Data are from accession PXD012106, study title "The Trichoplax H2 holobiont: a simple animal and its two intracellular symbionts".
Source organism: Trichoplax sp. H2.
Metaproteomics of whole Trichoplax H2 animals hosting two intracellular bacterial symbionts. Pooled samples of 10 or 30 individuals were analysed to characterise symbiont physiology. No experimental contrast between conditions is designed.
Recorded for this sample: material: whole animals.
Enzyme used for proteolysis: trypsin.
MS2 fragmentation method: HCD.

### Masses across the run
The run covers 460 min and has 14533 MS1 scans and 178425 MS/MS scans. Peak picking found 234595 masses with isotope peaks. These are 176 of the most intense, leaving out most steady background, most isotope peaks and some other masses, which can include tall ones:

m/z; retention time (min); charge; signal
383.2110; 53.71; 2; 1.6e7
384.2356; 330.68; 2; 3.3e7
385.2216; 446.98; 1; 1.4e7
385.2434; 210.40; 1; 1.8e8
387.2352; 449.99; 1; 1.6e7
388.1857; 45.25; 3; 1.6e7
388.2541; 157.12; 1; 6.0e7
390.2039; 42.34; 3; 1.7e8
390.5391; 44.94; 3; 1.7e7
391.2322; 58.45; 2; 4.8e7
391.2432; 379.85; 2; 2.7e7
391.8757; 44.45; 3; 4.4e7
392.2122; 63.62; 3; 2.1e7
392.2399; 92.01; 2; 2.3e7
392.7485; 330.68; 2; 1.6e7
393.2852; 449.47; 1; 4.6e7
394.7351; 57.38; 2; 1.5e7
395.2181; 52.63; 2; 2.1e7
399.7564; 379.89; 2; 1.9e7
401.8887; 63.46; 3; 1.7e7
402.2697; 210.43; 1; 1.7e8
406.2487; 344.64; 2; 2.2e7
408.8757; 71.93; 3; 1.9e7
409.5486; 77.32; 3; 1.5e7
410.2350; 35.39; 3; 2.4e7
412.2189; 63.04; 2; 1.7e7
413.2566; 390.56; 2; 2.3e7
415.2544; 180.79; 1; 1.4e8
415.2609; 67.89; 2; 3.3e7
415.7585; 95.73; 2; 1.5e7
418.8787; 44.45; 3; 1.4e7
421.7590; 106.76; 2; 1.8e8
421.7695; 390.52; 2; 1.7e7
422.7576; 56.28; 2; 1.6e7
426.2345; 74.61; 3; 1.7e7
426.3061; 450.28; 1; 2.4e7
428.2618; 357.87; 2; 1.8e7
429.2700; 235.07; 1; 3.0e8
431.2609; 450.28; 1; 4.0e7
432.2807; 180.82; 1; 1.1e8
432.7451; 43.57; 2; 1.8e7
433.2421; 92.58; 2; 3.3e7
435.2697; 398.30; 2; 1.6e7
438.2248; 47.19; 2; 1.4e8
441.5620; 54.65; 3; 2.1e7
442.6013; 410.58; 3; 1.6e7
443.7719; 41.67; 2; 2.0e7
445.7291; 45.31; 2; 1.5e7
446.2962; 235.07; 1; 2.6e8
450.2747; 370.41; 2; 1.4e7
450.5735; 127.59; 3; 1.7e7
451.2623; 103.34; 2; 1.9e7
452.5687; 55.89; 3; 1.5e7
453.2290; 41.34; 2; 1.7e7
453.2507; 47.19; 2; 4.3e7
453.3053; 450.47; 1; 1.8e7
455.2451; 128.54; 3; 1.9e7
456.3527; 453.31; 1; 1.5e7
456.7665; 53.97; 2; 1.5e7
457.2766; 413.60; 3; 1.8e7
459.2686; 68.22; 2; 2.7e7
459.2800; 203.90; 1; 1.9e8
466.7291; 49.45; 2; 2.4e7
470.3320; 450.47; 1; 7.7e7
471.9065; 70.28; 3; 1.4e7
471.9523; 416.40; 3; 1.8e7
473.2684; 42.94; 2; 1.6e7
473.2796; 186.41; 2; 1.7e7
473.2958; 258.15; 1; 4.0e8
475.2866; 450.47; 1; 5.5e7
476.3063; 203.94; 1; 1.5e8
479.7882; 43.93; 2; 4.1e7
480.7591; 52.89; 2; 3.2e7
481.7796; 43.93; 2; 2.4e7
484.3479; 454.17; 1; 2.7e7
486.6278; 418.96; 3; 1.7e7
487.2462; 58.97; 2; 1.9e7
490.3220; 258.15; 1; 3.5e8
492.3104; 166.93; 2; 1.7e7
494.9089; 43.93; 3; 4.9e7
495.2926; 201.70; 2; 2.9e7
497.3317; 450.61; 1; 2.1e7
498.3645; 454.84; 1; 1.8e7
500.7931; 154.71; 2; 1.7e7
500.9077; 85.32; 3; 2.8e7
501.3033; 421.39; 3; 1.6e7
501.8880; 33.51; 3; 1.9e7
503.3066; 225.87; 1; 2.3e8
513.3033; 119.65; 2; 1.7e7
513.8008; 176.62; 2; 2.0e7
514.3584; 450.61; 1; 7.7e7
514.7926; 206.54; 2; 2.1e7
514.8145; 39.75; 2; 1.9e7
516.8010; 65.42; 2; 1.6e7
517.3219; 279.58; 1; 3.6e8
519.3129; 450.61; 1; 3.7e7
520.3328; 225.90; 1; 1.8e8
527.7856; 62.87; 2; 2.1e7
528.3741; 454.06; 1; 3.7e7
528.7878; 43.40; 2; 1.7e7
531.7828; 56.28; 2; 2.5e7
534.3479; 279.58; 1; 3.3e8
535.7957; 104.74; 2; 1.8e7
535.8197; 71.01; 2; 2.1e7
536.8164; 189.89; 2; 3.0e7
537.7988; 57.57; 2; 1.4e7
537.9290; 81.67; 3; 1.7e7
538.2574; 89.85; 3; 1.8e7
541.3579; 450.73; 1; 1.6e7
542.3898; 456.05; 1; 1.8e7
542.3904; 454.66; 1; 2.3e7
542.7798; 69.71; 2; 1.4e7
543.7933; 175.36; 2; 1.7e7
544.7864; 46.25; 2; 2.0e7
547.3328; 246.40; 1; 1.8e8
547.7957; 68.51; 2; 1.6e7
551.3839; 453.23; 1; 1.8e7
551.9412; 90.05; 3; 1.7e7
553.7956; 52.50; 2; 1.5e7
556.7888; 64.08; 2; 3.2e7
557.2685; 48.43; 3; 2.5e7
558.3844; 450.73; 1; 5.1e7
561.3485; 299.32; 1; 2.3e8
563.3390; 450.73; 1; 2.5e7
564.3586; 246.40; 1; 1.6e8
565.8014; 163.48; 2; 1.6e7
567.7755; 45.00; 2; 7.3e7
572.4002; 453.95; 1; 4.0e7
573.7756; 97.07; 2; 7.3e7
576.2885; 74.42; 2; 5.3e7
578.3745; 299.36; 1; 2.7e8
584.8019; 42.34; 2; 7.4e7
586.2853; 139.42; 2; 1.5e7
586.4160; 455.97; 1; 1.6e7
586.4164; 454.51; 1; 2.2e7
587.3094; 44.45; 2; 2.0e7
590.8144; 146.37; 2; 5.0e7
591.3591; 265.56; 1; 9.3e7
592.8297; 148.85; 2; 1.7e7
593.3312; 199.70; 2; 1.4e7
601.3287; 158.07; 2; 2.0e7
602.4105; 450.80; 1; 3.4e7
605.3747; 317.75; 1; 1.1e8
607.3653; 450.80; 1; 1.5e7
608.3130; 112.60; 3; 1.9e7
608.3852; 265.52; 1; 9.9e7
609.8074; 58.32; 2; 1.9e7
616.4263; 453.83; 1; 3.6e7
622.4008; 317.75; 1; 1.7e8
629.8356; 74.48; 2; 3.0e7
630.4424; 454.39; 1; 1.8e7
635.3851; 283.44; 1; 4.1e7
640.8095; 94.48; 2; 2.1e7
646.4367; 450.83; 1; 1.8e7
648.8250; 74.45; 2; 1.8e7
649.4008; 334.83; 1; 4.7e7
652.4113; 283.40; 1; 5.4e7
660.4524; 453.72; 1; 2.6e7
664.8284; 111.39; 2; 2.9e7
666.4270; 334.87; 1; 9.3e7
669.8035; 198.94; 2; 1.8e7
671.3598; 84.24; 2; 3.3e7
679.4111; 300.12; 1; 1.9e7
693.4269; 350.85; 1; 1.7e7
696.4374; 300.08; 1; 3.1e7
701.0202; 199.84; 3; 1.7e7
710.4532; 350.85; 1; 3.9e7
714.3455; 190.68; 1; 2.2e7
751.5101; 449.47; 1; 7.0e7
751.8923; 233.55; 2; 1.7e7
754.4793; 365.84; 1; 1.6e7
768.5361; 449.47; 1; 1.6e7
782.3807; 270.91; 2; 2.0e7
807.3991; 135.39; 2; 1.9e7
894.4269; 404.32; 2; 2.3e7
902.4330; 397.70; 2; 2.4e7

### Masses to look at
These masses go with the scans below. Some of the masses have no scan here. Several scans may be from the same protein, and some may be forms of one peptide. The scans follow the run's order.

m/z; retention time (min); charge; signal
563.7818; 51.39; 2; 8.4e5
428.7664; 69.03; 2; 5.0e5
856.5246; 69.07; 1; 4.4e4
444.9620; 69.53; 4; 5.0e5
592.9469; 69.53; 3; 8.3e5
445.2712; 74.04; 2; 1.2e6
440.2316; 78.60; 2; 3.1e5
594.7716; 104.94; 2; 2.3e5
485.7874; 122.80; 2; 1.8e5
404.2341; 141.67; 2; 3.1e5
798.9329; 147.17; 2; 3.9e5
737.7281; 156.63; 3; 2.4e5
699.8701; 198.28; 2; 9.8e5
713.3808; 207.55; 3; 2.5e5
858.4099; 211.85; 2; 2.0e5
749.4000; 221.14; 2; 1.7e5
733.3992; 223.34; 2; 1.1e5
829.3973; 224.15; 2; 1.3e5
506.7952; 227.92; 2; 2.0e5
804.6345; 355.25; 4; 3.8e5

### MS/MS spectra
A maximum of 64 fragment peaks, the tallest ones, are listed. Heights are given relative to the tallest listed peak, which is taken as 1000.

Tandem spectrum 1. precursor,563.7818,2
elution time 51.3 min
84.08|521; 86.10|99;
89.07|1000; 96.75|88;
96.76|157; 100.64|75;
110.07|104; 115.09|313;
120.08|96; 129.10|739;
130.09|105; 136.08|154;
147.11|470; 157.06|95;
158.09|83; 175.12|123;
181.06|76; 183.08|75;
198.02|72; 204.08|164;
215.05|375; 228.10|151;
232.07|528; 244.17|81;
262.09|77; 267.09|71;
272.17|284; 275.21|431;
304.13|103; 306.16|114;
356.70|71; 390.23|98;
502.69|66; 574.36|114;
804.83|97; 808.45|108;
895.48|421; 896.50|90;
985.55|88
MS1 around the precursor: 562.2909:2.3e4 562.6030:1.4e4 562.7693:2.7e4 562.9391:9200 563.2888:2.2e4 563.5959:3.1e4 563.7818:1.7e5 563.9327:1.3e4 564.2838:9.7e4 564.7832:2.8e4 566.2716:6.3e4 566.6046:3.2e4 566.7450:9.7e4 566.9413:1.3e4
Labelled peaks: 84.08 immonium K-NH3 | 86.10 immonium L/I | 120.08 immonium F | 129.10 y1-H2O | 130.09 y1-NH3 | 147.11 y1 | 204.08 a2 | 232.07 b2 | 275.21 y2 | 390.23 y3 | 574.36 y5 | 808.45 y7 | 895.48 y8
Peptide call: AC[Carbamidomethyl]SSFLADKK
Assignment confidence: very strong, 99%
Protein: GST N-terminal domain-containing protein (TRIADDRAFT_28706, B3S446, Trichoplax adhaerens)

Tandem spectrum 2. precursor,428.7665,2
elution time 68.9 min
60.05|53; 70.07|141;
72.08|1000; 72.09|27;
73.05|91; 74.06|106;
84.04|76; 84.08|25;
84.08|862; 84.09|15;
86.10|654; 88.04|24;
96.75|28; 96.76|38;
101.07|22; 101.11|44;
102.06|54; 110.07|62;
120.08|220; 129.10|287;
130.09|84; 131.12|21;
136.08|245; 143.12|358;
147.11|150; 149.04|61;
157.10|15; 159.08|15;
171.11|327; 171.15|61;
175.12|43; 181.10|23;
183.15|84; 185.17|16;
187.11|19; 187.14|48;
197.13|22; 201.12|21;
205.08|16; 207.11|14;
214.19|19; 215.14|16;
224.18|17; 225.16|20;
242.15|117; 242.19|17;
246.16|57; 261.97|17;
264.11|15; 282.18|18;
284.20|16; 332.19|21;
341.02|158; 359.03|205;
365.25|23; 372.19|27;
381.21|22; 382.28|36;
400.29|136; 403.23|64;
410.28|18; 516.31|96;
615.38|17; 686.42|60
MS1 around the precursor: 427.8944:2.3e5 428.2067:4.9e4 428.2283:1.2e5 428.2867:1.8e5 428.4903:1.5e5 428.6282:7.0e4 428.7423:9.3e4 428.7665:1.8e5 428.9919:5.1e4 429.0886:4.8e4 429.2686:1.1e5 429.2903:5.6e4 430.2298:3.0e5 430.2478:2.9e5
Labelled peaks: 72.08 immonium V | 84.08 immonium K-NH3 | 86.10 immonium L/I | 101.11 immonium K | 129.10 y1-H2O | 130.09 y1-NH3 | 143.12 a2 | 147.11 y1 | 171.11 b2 | 201.12 y2-NH3 | 242.15 b3 | 284.20 int. AVL | 332.19 y3 | 403.23 y4 | 516.31 y5 | 615.38 y6 | 686.42 y7
Peptide call: VAAVLANAK
Assignment confidence: very strong, 99%
Protein: RRM domain-containing protein (TRIADDRAFT_64128, B3S3J8, Trichoplax adhaerens)

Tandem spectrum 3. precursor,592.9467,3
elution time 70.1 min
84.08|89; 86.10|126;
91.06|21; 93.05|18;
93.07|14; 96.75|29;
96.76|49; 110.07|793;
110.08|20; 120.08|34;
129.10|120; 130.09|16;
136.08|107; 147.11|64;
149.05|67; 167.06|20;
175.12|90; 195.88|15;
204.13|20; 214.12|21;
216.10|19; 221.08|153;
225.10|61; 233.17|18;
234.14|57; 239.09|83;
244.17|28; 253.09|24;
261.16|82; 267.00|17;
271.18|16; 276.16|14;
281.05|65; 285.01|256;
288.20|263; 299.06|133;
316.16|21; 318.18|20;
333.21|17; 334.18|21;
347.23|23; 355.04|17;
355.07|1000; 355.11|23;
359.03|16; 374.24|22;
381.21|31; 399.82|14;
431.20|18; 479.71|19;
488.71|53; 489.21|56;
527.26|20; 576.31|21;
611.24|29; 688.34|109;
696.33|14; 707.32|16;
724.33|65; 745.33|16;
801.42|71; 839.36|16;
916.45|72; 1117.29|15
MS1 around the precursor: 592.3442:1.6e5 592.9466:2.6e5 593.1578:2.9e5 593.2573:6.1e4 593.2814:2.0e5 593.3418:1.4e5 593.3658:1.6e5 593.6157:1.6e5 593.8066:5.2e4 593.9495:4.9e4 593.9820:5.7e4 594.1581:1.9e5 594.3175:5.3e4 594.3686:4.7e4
Labelled peaks: 86.10 immonium L/I | 110.07 immonium H | 175.12 y1 | 225.10 b2 | 271.18 y2-NH3 | 288.20 y2 | 316.16 y5 2+ | 431.20 b7 2+ | 479.71 b8-H2O 2+ | 488.71 b8 2+ | 489.21 b8 2+ isotope | 527.26 y9 2+ | 611.24 b5 | 688.34 y6 | 696.33 a6 | 724.33 b6 | 745.33 b13 2+ | 801.42 y7 | 916.45 y8
Peptide call: HSQEEIHDIGNNDLR
Assignment confidence: very strong, 99%
Protein: GST N-terminal domain-containing protein (TRIADDRAFT_28706, B3S446, Trichoplax adhaerens)

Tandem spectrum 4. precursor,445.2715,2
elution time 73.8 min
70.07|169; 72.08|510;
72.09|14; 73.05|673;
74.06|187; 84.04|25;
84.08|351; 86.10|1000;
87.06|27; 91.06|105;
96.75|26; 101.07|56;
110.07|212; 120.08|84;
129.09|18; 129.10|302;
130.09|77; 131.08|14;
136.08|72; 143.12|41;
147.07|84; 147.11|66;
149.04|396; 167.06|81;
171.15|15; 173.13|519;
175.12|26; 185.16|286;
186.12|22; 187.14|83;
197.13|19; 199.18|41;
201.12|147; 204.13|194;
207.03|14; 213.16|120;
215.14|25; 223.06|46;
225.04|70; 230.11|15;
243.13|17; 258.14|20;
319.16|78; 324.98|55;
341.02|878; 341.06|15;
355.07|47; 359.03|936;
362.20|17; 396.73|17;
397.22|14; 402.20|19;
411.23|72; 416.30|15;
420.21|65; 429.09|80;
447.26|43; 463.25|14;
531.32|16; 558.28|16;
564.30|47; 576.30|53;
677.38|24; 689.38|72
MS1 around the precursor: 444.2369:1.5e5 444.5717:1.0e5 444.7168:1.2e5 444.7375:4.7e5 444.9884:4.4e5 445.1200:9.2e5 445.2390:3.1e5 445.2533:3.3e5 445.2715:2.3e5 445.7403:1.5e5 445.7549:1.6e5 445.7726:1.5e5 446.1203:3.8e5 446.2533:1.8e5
Labelled peaks: 72.08 immonium V | 74.06 immonium T | 84.08 immonium K-NH3 | 86.10 immonium L/I | 129.10 y1-H2O | 130.09 y1-NH3 | 147.11 y1 | 185.16 a2 | 186.12 y2-H2O | 204.13 y2 | 213.16 b2 | 362.20 y4 | 463.25 y5 | 564.30 y6 | 677.38 y7
Peptide call: VLITTGTGK
Assignment confidence: very strong, 99%
Protein: Uncharacterized protein (TRIADDRAFT_52755, B3RK88, Trichoplax adhaerens)

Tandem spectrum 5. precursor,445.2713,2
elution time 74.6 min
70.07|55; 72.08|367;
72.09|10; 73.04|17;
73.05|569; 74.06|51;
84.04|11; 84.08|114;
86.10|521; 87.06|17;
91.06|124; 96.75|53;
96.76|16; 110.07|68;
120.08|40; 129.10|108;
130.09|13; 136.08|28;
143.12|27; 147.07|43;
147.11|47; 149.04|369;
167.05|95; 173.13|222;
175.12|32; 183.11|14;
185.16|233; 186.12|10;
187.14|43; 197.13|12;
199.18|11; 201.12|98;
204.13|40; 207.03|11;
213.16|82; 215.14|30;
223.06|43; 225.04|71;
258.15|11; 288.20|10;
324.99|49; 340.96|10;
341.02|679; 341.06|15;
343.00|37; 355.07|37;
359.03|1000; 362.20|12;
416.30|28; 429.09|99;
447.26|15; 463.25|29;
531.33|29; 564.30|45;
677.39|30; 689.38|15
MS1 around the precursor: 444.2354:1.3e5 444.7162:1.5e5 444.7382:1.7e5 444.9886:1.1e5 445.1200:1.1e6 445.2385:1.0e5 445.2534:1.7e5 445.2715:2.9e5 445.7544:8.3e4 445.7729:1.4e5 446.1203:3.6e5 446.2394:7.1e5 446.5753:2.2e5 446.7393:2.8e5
The same precursor as scan 4. The peaks in common include scan 4's b2, y1, y2, y4, y5, y6 and y7.
Labelled peaks: 72.08 immonium V | 74.06 immonium T | 84.08 immonium K-NH3 | 86.10 immonium L/I | 129.10 y1-H2O | 130.09 y1-NH3 | 147.11 y1 | 185.16 a2 | 186.12 y2-H2O | 204.13 y2 | 213.16 b2 | 362.20 y4 | 463.25 y5 | 564.30 y6 | 677.39 y7
Peptide call: VLITTGTGK
Assignment confidence: very strong, 99%
Protein: Uncharacterized protein (TRIADDRAFT_52755, B3RK88, Trichoplax adhaerens)

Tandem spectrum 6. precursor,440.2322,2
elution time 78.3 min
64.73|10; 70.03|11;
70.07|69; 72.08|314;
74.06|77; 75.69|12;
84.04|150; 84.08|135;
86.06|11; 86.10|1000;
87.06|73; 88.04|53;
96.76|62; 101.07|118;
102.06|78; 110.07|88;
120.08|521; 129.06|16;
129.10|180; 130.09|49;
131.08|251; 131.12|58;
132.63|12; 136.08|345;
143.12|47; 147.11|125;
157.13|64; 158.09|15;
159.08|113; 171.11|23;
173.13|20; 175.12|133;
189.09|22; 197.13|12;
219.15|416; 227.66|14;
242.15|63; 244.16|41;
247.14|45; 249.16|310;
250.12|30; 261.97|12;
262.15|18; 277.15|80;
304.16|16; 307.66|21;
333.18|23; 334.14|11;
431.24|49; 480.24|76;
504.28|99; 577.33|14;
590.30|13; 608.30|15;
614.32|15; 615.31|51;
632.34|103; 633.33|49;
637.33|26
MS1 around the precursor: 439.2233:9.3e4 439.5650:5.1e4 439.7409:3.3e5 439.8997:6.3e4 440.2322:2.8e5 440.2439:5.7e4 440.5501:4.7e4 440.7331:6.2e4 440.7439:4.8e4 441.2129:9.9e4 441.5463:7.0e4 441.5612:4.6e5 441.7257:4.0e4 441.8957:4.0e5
Labelled peaks: 84.04 immonium E-H2O | 84.08 immonium K-NH3 | 86.10 immonium L/I | 101.07 immonium Q | 102.06 immonium E | 120.08 immonium F | 129.10 y1-H2O | 130.09 y1-NH3 | 131.08 a2 | 147.11 y1 | 159.08 b2 | 244.16 a3 | 333.18 y3 | 334.14 int. FGE | 480.24 y4 | 590.30 y5-H2O | 608.30 y5
Peptide call: SAIQFGEK
Assignment confidence: very strong, 98%
Protein: Uncharacterized protein (TRIADDRAFT_52755, B3RK88, Trichoplax adhaerens)

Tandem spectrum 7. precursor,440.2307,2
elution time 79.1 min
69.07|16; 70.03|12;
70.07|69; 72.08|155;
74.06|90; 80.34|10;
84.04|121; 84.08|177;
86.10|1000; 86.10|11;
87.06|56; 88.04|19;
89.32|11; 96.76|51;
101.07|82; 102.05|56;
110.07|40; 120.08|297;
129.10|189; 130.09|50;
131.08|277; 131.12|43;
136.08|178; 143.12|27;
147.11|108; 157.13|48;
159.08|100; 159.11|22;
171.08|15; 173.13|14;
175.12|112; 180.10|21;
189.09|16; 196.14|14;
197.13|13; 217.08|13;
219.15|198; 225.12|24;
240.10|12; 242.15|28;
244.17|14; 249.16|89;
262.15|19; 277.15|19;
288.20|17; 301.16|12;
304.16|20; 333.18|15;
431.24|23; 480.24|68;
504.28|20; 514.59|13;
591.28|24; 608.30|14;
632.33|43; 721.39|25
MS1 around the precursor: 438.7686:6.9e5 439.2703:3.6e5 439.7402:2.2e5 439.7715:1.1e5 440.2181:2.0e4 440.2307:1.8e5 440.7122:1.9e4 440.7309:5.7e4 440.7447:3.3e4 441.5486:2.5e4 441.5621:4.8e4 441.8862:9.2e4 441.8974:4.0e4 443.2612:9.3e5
Same precursor as scan 6. Shared peaks include scan 6's b2, y1, y3, y4 and y5.
Labelled peaks: 84.04 immonium E-H2O | 84.08 immonium K-NH3 | 86.10 immonium L/I | 101.07 immonium Q | 102.05 immonium E | 120.08 immonium F | 129.10 y1-H2O | 130.09 y1-NH3 | 131.08 a2 | 147.11 y1 | 159.08 b2 | 242.15 int. IQ | 244.17 a3 | 333.18 y3 | 480.24 y4 | 591.28 y5-NH3 | 608.30 y5 | 721.39 y6
Peptide call: SAIQFGEK
Assignment confidence: very strong, 99%
Protein: Uncharacterized protein (TRIADDRAFT_52755, B3RK88, Trichoplax adhaerens)

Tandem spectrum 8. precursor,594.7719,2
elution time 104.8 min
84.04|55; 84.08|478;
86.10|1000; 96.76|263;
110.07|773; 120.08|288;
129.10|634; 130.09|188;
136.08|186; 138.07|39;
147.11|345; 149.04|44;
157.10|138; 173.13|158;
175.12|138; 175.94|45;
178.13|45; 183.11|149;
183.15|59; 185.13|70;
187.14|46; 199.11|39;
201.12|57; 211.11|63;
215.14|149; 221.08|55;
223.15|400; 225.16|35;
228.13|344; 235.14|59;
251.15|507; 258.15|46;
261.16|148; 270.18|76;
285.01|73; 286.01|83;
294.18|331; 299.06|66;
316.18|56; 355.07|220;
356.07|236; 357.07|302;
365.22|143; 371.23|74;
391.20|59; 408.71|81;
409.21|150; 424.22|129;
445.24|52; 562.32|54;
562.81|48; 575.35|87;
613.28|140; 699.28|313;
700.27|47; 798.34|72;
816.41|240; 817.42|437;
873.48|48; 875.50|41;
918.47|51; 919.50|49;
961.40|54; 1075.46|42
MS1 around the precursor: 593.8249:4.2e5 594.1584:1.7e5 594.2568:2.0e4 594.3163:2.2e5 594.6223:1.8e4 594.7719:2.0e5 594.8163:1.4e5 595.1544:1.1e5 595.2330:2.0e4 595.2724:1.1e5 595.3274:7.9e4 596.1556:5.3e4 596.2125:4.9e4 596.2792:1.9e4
Labelled peaks: 84.08 immonium K-NH3 | 86.10 immonium L/I | 129.10 y1-H2O | 130.09 y1-NH3 | 136.08 immonium Y | 147.11 y1 | 211.11 b2-NH3 | 228.13 b2 | 261.16 y3 | 391.20 b3 | 424.22 y4 | 699.28 y6 | 798.34 y7 | 961.40 y8
Peptide call: LNYVC[Carbamidomethyl]DYGGK
Assignment confidence: very strong, 99%
Protein: GST N-terminal domain-containing protein (TRIADDRAFT_28706, B3S446, Trichoplax adhaerens)

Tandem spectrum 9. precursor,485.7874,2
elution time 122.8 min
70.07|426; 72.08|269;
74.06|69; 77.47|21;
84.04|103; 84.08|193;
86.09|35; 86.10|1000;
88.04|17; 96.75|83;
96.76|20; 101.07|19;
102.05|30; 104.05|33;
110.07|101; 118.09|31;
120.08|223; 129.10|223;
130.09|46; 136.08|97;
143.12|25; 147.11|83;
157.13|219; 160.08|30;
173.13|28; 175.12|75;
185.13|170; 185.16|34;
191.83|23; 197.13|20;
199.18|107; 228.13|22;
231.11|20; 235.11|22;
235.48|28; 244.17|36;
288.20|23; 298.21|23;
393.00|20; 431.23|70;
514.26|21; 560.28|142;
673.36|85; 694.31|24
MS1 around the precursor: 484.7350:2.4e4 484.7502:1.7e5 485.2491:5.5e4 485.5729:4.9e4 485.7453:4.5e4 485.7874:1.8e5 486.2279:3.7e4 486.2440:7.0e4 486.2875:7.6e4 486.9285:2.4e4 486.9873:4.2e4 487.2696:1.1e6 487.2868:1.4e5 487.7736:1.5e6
Labelled peaks: 84.04 immonium E-H2O | 86.10 immonium L/I | 101.07 immonium Q | 102.05 immonium E | 157.13 a2 | 175.12 y1 | 185.13 b2 | 298.21 b3 | 431.23 y3 | 560.28 y4 | 673.36 y5
Peptide call: LALLEQQR
Assignment confidence: very strong, 98%
Protein: Arginine and glutamate-rich protein 1 (TRIADDRAFT_55254, B3RUE0, Trichoplax adhaerens)

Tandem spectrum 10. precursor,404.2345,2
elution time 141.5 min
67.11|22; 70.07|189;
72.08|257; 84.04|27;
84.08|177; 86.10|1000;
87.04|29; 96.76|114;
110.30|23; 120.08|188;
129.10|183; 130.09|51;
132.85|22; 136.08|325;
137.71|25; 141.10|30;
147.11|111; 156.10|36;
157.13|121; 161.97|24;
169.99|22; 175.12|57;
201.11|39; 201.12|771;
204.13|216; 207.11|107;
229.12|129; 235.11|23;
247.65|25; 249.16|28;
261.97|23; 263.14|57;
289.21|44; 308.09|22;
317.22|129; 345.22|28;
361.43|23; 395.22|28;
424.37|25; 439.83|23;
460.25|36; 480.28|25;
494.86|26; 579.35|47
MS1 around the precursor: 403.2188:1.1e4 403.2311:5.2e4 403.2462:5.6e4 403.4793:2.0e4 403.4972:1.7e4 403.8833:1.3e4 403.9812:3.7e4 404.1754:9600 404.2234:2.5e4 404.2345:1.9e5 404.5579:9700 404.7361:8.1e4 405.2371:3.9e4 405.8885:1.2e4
Labelled peaks: 72.08 immonium V | 84.08 immonium K-NH3 | 86.10 immonium L/I | 129.10 y1-H2O | 130.09 y1-NH3 | 136.08 immonium Y | 147.11 y1 | 201.12 a2 | 204.13 y2 | 229.12 b2 | 263.14 int. VY | 317.22 y3 | 480.28 y4 | 579.35 y5
Peptide call: DIVYLGK
Assignment confidence: very strong, 99%
Protein: Uncharacterized protein (TRIADDRAFT_52755, B3RK88, Trichoplax adhaerens)

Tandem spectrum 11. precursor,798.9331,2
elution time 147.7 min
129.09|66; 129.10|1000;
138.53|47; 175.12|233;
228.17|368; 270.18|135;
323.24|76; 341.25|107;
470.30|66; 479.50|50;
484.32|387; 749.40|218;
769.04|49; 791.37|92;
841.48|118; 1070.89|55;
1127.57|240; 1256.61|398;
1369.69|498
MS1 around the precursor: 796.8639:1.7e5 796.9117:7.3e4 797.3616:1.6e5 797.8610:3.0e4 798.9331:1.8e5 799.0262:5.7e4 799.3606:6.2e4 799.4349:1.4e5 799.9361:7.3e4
Labelled peaks: 175.12 y1 | 228.17 b2 | 323.24 b3-H2O | 341.25 b3 | 470.30 b4 | 1127.57 y10 | 1256.61 y11 | 1369.69 y12
Peptide call: KVLEEAQ[Ammonia-loss]AKLAEER
Assignment confidence: very weak, 35%
Protein: Arginine and glutamate-rich protein 1 (TRIADDRAFT_55254, B3RUE0, Trichoplax adhaerens), if the peptide is right

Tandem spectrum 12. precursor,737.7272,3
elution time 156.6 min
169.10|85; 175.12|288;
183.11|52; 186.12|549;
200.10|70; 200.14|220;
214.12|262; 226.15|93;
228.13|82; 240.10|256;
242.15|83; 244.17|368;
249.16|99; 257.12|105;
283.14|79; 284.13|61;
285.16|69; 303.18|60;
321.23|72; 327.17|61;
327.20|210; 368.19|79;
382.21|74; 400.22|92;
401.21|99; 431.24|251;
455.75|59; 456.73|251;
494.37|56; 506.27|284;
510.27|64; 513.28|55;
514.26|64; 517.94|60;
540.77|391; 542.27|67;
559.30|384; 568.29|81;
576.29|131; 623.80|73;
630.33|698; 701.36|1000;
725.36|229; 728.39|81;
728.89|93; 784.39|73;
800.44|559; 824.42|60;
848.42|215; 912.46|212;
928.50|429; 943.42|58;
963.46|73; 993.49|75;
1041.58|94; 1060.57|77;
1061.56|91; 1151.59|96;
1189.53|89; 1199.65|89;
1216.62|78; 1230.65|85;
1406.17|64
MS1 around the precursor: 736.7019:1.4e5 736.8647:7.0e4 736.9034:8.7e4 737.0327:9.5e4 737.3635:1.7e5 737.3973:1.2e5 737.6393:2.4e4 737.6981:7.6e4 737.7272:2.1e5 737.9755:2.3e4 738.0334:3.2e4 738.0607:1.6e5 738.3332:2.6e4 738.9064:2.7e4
Labelled peaks: 175.12 y1 | 200.10 b2 | 200.14 int. VQ-CO | 228.13 int. VQ | 242.15 int. LQ | 257.12 int. QQ | 283.14 b3-H2O | 284.13 b3-NH3 | 303.18 y2 | 382.21 b4-H2O | 400.22 b4 | 431.24 y3 | 510.27 b5-H2O | 542.27 y4-NH3 | 559.30 y4 | 630.33 y5 | 701.36 y6 | 784.39 b7 | 800.44 y7 | 912.46 b8 | 928.50 y8 | 1041.58 y9 | 1151.59 b11-H2O | 1199.65 y11
Peptide call: QATVQQQQVSALQVAAQQQR isolated at M+1
Assignment confidence: very strong, 99%
Protein: RRM domain-containing protein (TRIADDRAFT_64128, B3S3J8, Trichoplax adhaerens)

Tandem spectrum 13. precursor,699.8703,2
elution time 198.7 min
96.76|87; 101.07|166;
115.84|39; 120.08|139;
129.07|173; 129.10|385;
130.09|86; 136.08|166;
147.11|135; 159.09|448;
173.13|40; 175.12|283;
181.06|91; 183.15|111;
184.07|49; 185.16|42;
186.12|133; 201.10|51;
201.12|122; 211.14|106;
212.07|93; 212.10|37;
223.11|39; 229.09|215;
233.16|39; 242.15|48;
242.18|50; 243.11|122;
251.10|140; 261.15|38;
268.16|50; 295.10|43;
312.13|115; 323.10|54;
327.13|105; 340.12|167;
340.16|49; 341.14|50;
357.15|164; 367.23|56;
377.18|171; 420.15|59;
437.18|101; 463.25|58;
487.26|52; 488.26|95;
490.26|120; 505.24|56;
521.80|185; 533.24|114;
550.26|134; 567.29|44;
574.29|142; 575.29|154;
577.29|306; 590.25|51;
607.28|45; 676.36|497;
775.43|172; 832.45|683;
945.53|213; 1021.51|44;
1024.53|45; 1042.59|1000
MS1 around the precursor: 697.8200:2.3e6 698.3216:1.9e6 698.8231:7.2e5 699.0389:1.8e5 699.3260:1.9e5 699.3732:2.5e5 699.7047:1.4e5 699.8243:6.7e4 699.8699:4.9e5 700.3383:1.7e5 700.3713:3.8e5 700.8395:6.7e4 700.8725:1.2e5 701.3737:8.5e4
Labelled peaks: 101.07 a2 | 129.07 b2 | 173.13 int. SL-CO | 175.12 y1 | 183.15 int. PL-CO | 201.10 int. NN-CO | 201.12 int. SL | 211.14 int. PL | 212.10 int. NP | 229.09 int. NN | 243.11 b3 | 268.16 int. PLG | 340.12 b4-NH3 | 357.15 b4 | 367.23 int. PLGV | 377.18 y3 | 437.18 b5-NH3 | 490.26 y4 | 521.80 y10 2+ | 550.26 b6-NH3 | 567.29 b6 | 577.29 y5 | 607.28 b7-NH3 | 676.36 y6 | 775.43 y7 | 832.45 y8 | 945.53 y9 | 1042.59 y10
Peptide call: GANNPLGVVSLSDR
Assignment confidence: very strong, 99%
Protein: Cytochrome b (mt:Cyt-b, Q1AGX7, Trichoplax adhaerens)

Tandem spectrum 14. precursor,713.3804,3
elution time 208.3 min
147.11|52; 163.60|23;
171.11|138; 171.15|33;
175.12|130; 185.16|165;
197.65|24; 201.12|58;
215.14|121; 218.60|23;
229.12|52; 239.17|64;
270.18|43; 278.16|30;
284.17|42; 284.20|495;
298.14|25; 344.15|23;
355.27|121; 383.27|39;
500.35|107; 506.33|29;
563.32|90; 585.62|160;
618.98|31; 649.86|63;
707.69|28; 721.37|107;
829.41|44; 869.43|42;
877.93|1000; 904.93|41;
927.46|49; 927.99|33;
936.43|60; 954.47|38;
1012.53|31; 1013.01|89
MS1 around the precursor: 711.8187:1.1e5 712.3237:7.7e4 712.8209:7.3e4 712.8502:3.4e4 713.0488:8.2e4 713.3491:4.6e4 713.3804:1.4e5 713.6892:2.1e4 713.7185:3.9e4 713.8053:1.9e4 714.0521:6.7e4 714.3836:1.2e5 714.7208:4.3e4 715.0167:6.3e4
Labelled peaks: 171.11 b2 | 175.12 y1 | 270.18 int. GLV | 284.20 b3 | 355.27 a4 | 383.27 b4 | 500.35 y4 | 563.32 y9 2+ | 721.37 y12 2+ | 829.41 y14 2+ | 869.43 y15-NH3 2+ | 877.93 y15 2+ | 927.46 y16 2+ | 1012.53 y18 2+
Peptide call: IGLVPTDSNDRPQEDVIIR isolated at M+1
Assignment confidence: very strong, 99%
Protein: Peptidyl-prolyl cis-trans isomerase (TRIADDRAFT_53271, B3RNS6, Trichoplax adhaerens)

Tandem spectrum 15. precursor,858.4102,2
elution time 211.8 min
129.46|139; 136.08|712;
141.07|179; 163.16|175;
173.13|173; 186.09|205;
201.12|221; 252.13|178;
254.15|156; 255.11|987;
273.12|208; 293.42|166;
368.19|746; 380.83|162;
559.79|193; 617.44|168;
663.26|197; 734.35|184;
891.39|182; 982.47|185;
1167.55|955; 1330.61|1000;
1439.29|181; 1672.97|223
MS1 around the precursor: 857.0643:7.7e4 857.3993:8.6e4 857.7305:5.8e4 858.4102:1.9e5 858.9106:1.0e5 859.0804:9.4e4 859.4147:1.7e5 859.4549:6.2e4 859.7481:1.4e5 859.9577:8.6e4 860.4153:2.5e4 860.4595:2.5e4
Labelled peaks: 136.08 immonium Y | 173.13 int. SI-CO | 186.09 b3 | 201.12 int. SI | 255.11 b4-H2O | 273.12 b4 | 368.19 b5-H2O | 734.35 b8 | 982.47 b10 | 1167.55 y10 | 1330.61 y11
Peptide call: GGASIYGQTFEDELTK
Assignment confidence: strong, 90%
Protein: Peptidyl-prolyl cis-trans isomerase (TRIADDRAFT_53271, B3RNS6, Trichoplax adhaerens)

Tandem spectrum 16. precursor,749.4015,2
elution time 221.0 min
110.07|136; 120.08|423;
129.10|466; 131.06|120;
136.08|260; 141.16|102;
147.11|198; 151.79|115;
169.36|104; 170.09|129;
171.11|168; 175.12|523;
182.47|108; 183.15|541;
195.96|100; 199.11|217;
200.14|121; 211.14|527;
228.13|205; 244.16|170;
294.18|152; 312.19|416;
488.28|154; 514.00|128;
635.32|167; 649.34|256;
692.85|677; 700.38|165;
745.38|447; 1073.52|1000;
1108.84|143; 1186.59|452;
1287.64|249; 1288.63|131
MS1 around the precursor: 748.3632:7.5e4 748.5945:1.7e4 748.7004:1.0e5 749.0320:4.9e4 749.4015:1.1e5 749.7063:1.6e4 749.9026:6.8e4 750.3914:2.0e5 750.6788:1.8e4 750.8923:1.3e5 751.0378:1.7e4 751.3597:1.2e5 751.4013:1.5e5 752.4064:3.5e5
Labelled peaks: 171.11 int. PT-CO | 175.12 y1 | 183.15 a2 | 199.11 int. PT | 200.14 int. LN-CO | 211.14 b2 | 228.13 int. LN | 294.18 b3-H2O | 312.19 b3 | 488.28 y4 | 635.32 y11-H2O 2+ | 692.85 y12 2+ | 745.38 y6 | 1073.52 y9 | 1186.59 y10 | 1287.64 y11
Peptide call: LPTLNDVQEEALR
Assignment confidence: very strong, 99%
Protein: RRM domain-containing protein (TRIADDRAFT_64128, B3S3J8, Trichoplax adhaerens)

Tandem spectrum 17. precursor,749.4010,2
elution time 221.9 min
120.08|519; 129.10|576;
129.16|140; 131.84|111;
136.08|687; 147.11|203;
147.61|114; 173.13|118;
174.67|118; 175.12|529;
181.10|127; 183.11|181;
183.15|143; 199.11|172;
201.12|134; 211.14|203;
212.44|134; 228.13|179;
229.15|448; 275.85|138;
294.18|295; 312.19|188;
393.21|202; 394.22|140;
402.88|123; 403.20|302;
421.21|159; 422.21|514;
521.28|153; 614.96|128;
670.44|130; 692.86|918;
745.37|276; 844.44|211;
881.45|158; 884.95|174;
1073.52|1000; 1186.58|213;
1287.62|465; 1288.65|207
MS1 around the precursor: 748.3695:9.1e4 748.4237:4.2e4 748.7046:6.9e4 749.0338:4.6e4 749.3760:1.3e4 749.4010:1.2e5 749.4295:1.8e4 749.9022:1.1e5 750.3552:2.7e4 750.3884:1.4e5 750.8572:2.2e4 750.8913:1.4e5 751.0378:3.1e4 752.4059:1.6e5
Same precursor as scan 16. Shared peaks include scan 16's b2, b3, y1, y6, y9, y10 and y12 2+.
Labelled peaks: 175.12 y1 | 183.15 a2 | 211.14 b2 | 294.18 b3-H2O | 312.19 b3 | 692.86 y12 2+ | 745.37 y6 | 844.44 y7 | 1073.52 y9 | 1186.58 y10
Peptide call: LPTLNDVQEEALR
Assignment confidence: very strong, 99%
Protein: RRM domain-containing protein (TRIADDRAFT_64128, B3S3J8, Trichoplax adhaerens)

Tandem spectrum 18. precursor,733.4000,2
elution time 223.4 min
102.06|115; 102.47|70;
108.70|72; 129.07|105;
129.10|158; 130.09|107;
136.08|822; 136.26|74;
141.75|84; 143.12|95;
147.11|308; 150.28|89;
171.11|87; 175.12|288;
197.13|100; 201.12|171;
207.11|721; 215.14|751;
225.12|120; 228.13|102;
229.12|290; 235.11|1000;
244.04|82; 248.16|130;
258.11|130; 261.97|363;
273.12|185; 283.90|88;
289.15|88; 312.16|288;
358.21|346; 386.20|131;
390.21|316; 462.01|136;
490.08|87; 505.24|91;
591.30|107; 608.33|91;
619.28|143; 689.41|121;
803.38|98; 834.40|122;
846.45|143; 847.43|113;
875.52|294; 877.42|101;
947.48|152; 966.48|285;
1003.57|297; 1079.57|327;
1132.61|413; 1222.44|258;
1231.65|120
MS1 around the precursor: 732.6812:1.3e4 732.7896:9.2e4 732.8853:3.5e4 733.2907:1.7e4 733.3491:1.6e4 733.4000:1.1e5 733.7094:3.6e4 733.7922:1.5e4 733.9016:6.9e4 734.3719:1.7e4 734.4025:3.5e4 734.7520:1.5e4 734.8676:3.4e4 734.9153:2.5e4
Labelled peaks: 102.06 immonium E | 129.10 y1-H2O | 130.09 y1-NH3 | 136.08 immonium Y | 147.11 y1 | 207.11 a2 | 235.11 b2 | 248.16 y2 | 689.41 y6 | 875.52 y8 | 1003.57 y9 | 1132.61 y10
Peptide call: YAVEQSVQSLLTK
Assignment confidence: very strong, 99%
Protein: RRM domain-containing protein (TRIADDRAFT_64128, B3S3J8, Trichoplax adhaerens)

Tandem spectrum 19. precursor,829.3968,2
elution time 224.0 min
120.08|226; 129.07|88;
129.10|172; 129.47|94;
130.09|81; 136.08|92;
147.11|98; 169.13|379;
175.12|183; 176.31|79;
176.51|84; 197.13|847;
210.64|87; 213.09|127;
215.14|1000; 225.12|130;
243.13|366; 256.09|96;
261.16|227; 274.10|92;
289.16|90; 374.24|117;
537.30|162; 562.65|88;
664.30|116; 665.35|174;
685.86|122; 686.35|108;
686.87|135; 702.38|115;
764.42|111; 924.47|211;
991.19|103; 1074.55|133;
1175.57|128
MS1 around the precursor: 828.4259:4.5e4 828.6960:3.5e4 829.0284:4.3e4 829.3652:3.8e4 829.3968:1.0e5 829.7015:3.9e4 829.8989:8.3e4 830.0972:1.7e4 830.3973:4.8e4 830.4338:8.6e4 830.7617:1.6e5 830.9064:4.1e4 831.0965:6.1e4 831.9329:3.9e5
Labelled peaks: 120.08 immonium F | 129.10 y1-H2O | 130.09 y1-NH3 | 136.08 immonium Y | 147.11 y1 | 215.14 a2 | 225.12 b2-H2O | 243.13 b2 | 256.09 int. ADS-H2O | 261.16 y2 | 274.10 int. ADS | 374.24 y3 | 537.30 y4 | 664.30 y11-NH3 2+ | 665.35 y5 | 764.42 y6 | 924.47 y7
Peptide call: EIADSAFC[Carbamidomethyl]VQYLNK
Assignment confidence: very strong, 99%
Protein: GST N-terminal domain-containing protein (TRIADDRAFT_28706, B3S446, Trichoplax adhaerens)

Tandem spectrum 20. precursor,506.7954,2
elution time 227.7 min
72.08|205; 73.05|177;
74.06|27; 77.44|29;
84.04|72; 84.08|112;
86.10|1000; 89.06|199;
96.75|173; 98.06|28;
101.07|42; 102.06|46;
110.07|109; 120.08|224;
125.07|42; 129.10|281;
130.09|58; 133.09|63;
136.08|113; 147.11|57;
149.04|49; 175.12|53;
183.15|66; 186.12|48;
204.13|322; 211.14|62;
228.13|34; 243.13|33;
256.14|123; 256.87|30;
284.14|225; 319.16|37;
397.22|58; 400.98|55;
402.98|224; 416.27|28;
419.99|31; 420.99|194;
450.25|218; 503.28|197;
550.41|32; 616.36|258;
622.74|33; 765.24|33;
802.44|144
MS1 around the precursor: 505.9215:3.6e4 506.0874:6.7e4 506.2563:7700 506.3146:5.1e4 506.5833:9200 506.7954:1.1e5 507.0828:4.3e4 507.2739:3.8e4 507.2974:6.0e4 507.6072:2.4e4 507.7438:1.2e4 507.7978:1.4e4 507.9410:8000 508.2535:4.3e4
Labelled peaks: 84.08 immonium K-NH3 | 86.10 immonium L/I | 129.10 y1-H2O | 130.09 y1-NH3 | 147.11 y1 | 183.15 a2 | 186.12 y2-H2O | 204.13 y2 | 211.14 b2 | 243.13 y5-H2O 2+ | 256.14 int. PW-CO | 284.14 int. PW | 319.16 y3 | 397.22 b3 | 450.25 y8 2+ | 503.28 y5 | 616.36 y6 | 802.44 y7
Peptide call: IPWIAIDGK
Assignment confidence: very strong, 99%
Protein: GST N-terminal domain-containing protein (TRIADDRAFT_28706, B3S446, Trichoplax adhaerens)

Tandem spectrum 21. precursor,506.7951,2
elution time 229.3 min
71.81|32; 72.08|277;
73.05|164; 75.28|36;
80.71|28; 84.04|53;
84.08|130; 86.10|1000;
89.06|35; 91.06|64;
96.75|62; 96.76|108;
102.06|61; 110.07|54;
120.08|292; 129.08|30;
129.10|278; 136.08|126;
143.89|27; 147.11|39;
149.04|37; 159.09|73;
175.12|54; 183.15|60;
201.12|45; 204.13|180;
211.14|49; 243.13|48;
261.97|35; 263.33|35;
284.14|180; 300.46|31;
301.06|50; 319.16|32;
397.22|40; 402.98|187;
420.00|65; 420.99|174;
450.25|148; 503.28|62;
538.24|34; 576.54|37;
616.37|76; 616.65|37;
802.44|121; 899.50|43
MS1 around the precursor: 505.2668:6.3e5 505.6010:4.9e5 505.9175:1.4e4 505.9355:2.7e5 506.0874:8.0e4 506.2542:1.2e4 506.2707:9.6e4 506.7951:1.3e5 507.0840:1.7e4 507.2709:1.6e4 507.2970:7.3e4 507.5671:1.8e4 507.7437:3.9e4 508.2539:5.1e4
The same precursor as scan 20, but 2 min later. Recurring here: that scan's b3, y1, y2, y3, y5, y6, y7 and y8 2+.
Labelled peaks: 84.08 immonium K-NH3 | 86.10 immonium L/I | 129.10 y1-H2O | 147.11 y1 | 159.09 immonium W | 183.15 a2 | 204.13 y2 | 211.14 b2 | 319.16 y3 | 397.22 b3 | 450.25 y8 2+ | 503.28 y5 | 616.37 y6 | 802.44 y7 | 899.50 y8
Peptide call: IPWIAIDGK
Assignment confidence: very strong, 99%
Protein: GST N-terminal domain-containing protein (TRIADDRAFT_28706, B3S446, Trichoplax adhaerens)

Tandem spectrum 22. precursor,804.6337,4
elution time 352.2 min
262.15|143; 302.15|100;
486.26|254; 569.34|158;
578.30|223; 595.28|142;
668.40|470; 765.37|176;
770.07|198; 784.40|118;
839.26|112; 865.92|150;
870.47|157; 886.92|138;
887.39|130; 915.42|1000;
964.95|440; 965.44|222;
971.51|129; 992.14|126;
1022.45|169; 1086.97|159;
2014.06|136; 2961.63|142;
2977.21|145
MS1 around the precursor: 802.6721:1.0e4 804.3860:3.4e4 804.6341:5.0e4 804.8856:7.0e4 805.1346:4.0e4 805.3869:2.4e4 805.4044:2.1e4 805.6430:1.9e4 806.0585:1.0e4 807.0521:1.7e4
Labelled peaks: -
Peptide call: no confident match

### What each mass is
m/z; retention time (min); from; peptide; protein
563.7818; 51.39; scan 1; AC[Carbamidomethyl]SSFLADKK; GST N-terminal domain-containing protein (B3S446)
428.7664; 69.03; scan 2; VAAVLANAK; RRM domain-containing protein (B3S3J8)
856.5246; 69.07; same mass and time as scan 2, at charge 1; VAAVLANAK; RRM domain-containing protein (B3S3J8)
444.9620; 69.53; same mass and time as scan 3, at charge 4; HSQEEIHDIGNNDLR; GST N-terminal domain-containing protein (B3S446)
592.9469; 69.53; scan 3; HSQEEIHDIGNNDLR; GST N-terminal domain-containing protein (B3S446)
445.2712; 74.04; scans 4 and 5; VLITTGTGK; Uncharacterized protein (B3RK88)
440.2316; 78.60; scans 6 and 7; SAIQFGEK; Uncharacterized protein (B3RK88)
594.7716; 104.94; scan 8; LNYVC[Carbamidomethyl]DYGGK; GST N-terminal domain-containing protein (B3S446)
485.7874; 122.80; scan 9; LALLEQQR; Arginine and glutamate-rich protein 1 (B3RUE0)
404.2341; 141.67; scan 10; DIVYLGK; Uncharacterized protein (B3RK88)
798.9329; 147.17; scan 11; KVLEEAQ[Ammonia-loss]AKLAEER (only a guess); Arginine and glutamate-rich protein 1 (B3RUE0), if the peptide is right
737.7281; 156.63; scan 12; QATVQQQQVSALQVAAQQQR isolated at M+1; RRM domain-containing protein (B3S3J8)
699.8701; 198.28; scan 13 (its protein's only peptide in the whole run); GANNPLGVVSLSDR; mt:Cyt-b (rests on one peptide)
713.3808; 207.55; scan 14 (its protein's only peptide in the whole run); IGLVPTDSNDRPQEDVIIR isolated at M+1; Peptidyl-prolyl cis-trans isomerase (B3RNS6) (rests on one peptide)
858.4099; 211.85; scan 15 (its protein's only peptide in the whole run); GGASIYGQTFEDELTK; Peptidyl-prolyl cis-trans isomerase (B3RNS6) (rests on one peptide)
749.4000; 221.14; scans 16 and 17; LPTLNDVQEEALR; RRM domain-containing protein (B3S3J8)
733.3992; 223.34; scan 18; YAVEQSVQSLLTK; RRM domain-containing protein (B3S3J8)
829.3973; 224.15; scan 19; EIADSAFC[Carbamidomethyl]VQYLNK; GST N-terminal domain-containing protein (B3S446)
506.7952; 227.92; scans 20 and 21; IPWIAIDGK; GST N-terminal domain-containing protein (B3S446)
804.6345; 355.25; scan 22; unlabelled; -

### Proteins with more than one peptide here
- Scans 1, 3, 8, 19, 20 and 21: 5 peptides of GST N-terminal domain-containing protein (TRIADDRAFT_28706, B3S446, Trichoplax adhaerens). These scans cover residues 43-52, 59-81 and 161-185 of its 252 residues.
- Scans 2, 12, 16, 17 and 18: 4 peptides of RRM domain-containing protein (TRIADDRAFT_64128, B3S3J8, Trichoplax adhaerens). These scans cover residues 111-123, 128-160 and 470-478 of its 620 residues.
- Scans 4, 5, 6, 7 and 10: 3 peptides of Uncharacterized protein (TRIADDRAFT_52755, B3RK88, Trichoplax adhaerens). These scans cover residues 50-58, 160-166 and 191-198 of its 227 residues.
- Scans 14 and 15: 2 peptides of Peptidyl-prolyl cis-trans isomerase (TRIADDRAFT_53271, B3RNS6, Trichoplax adhaerens). These scans cover residues 69-84 and 138-156 of its 162 residues.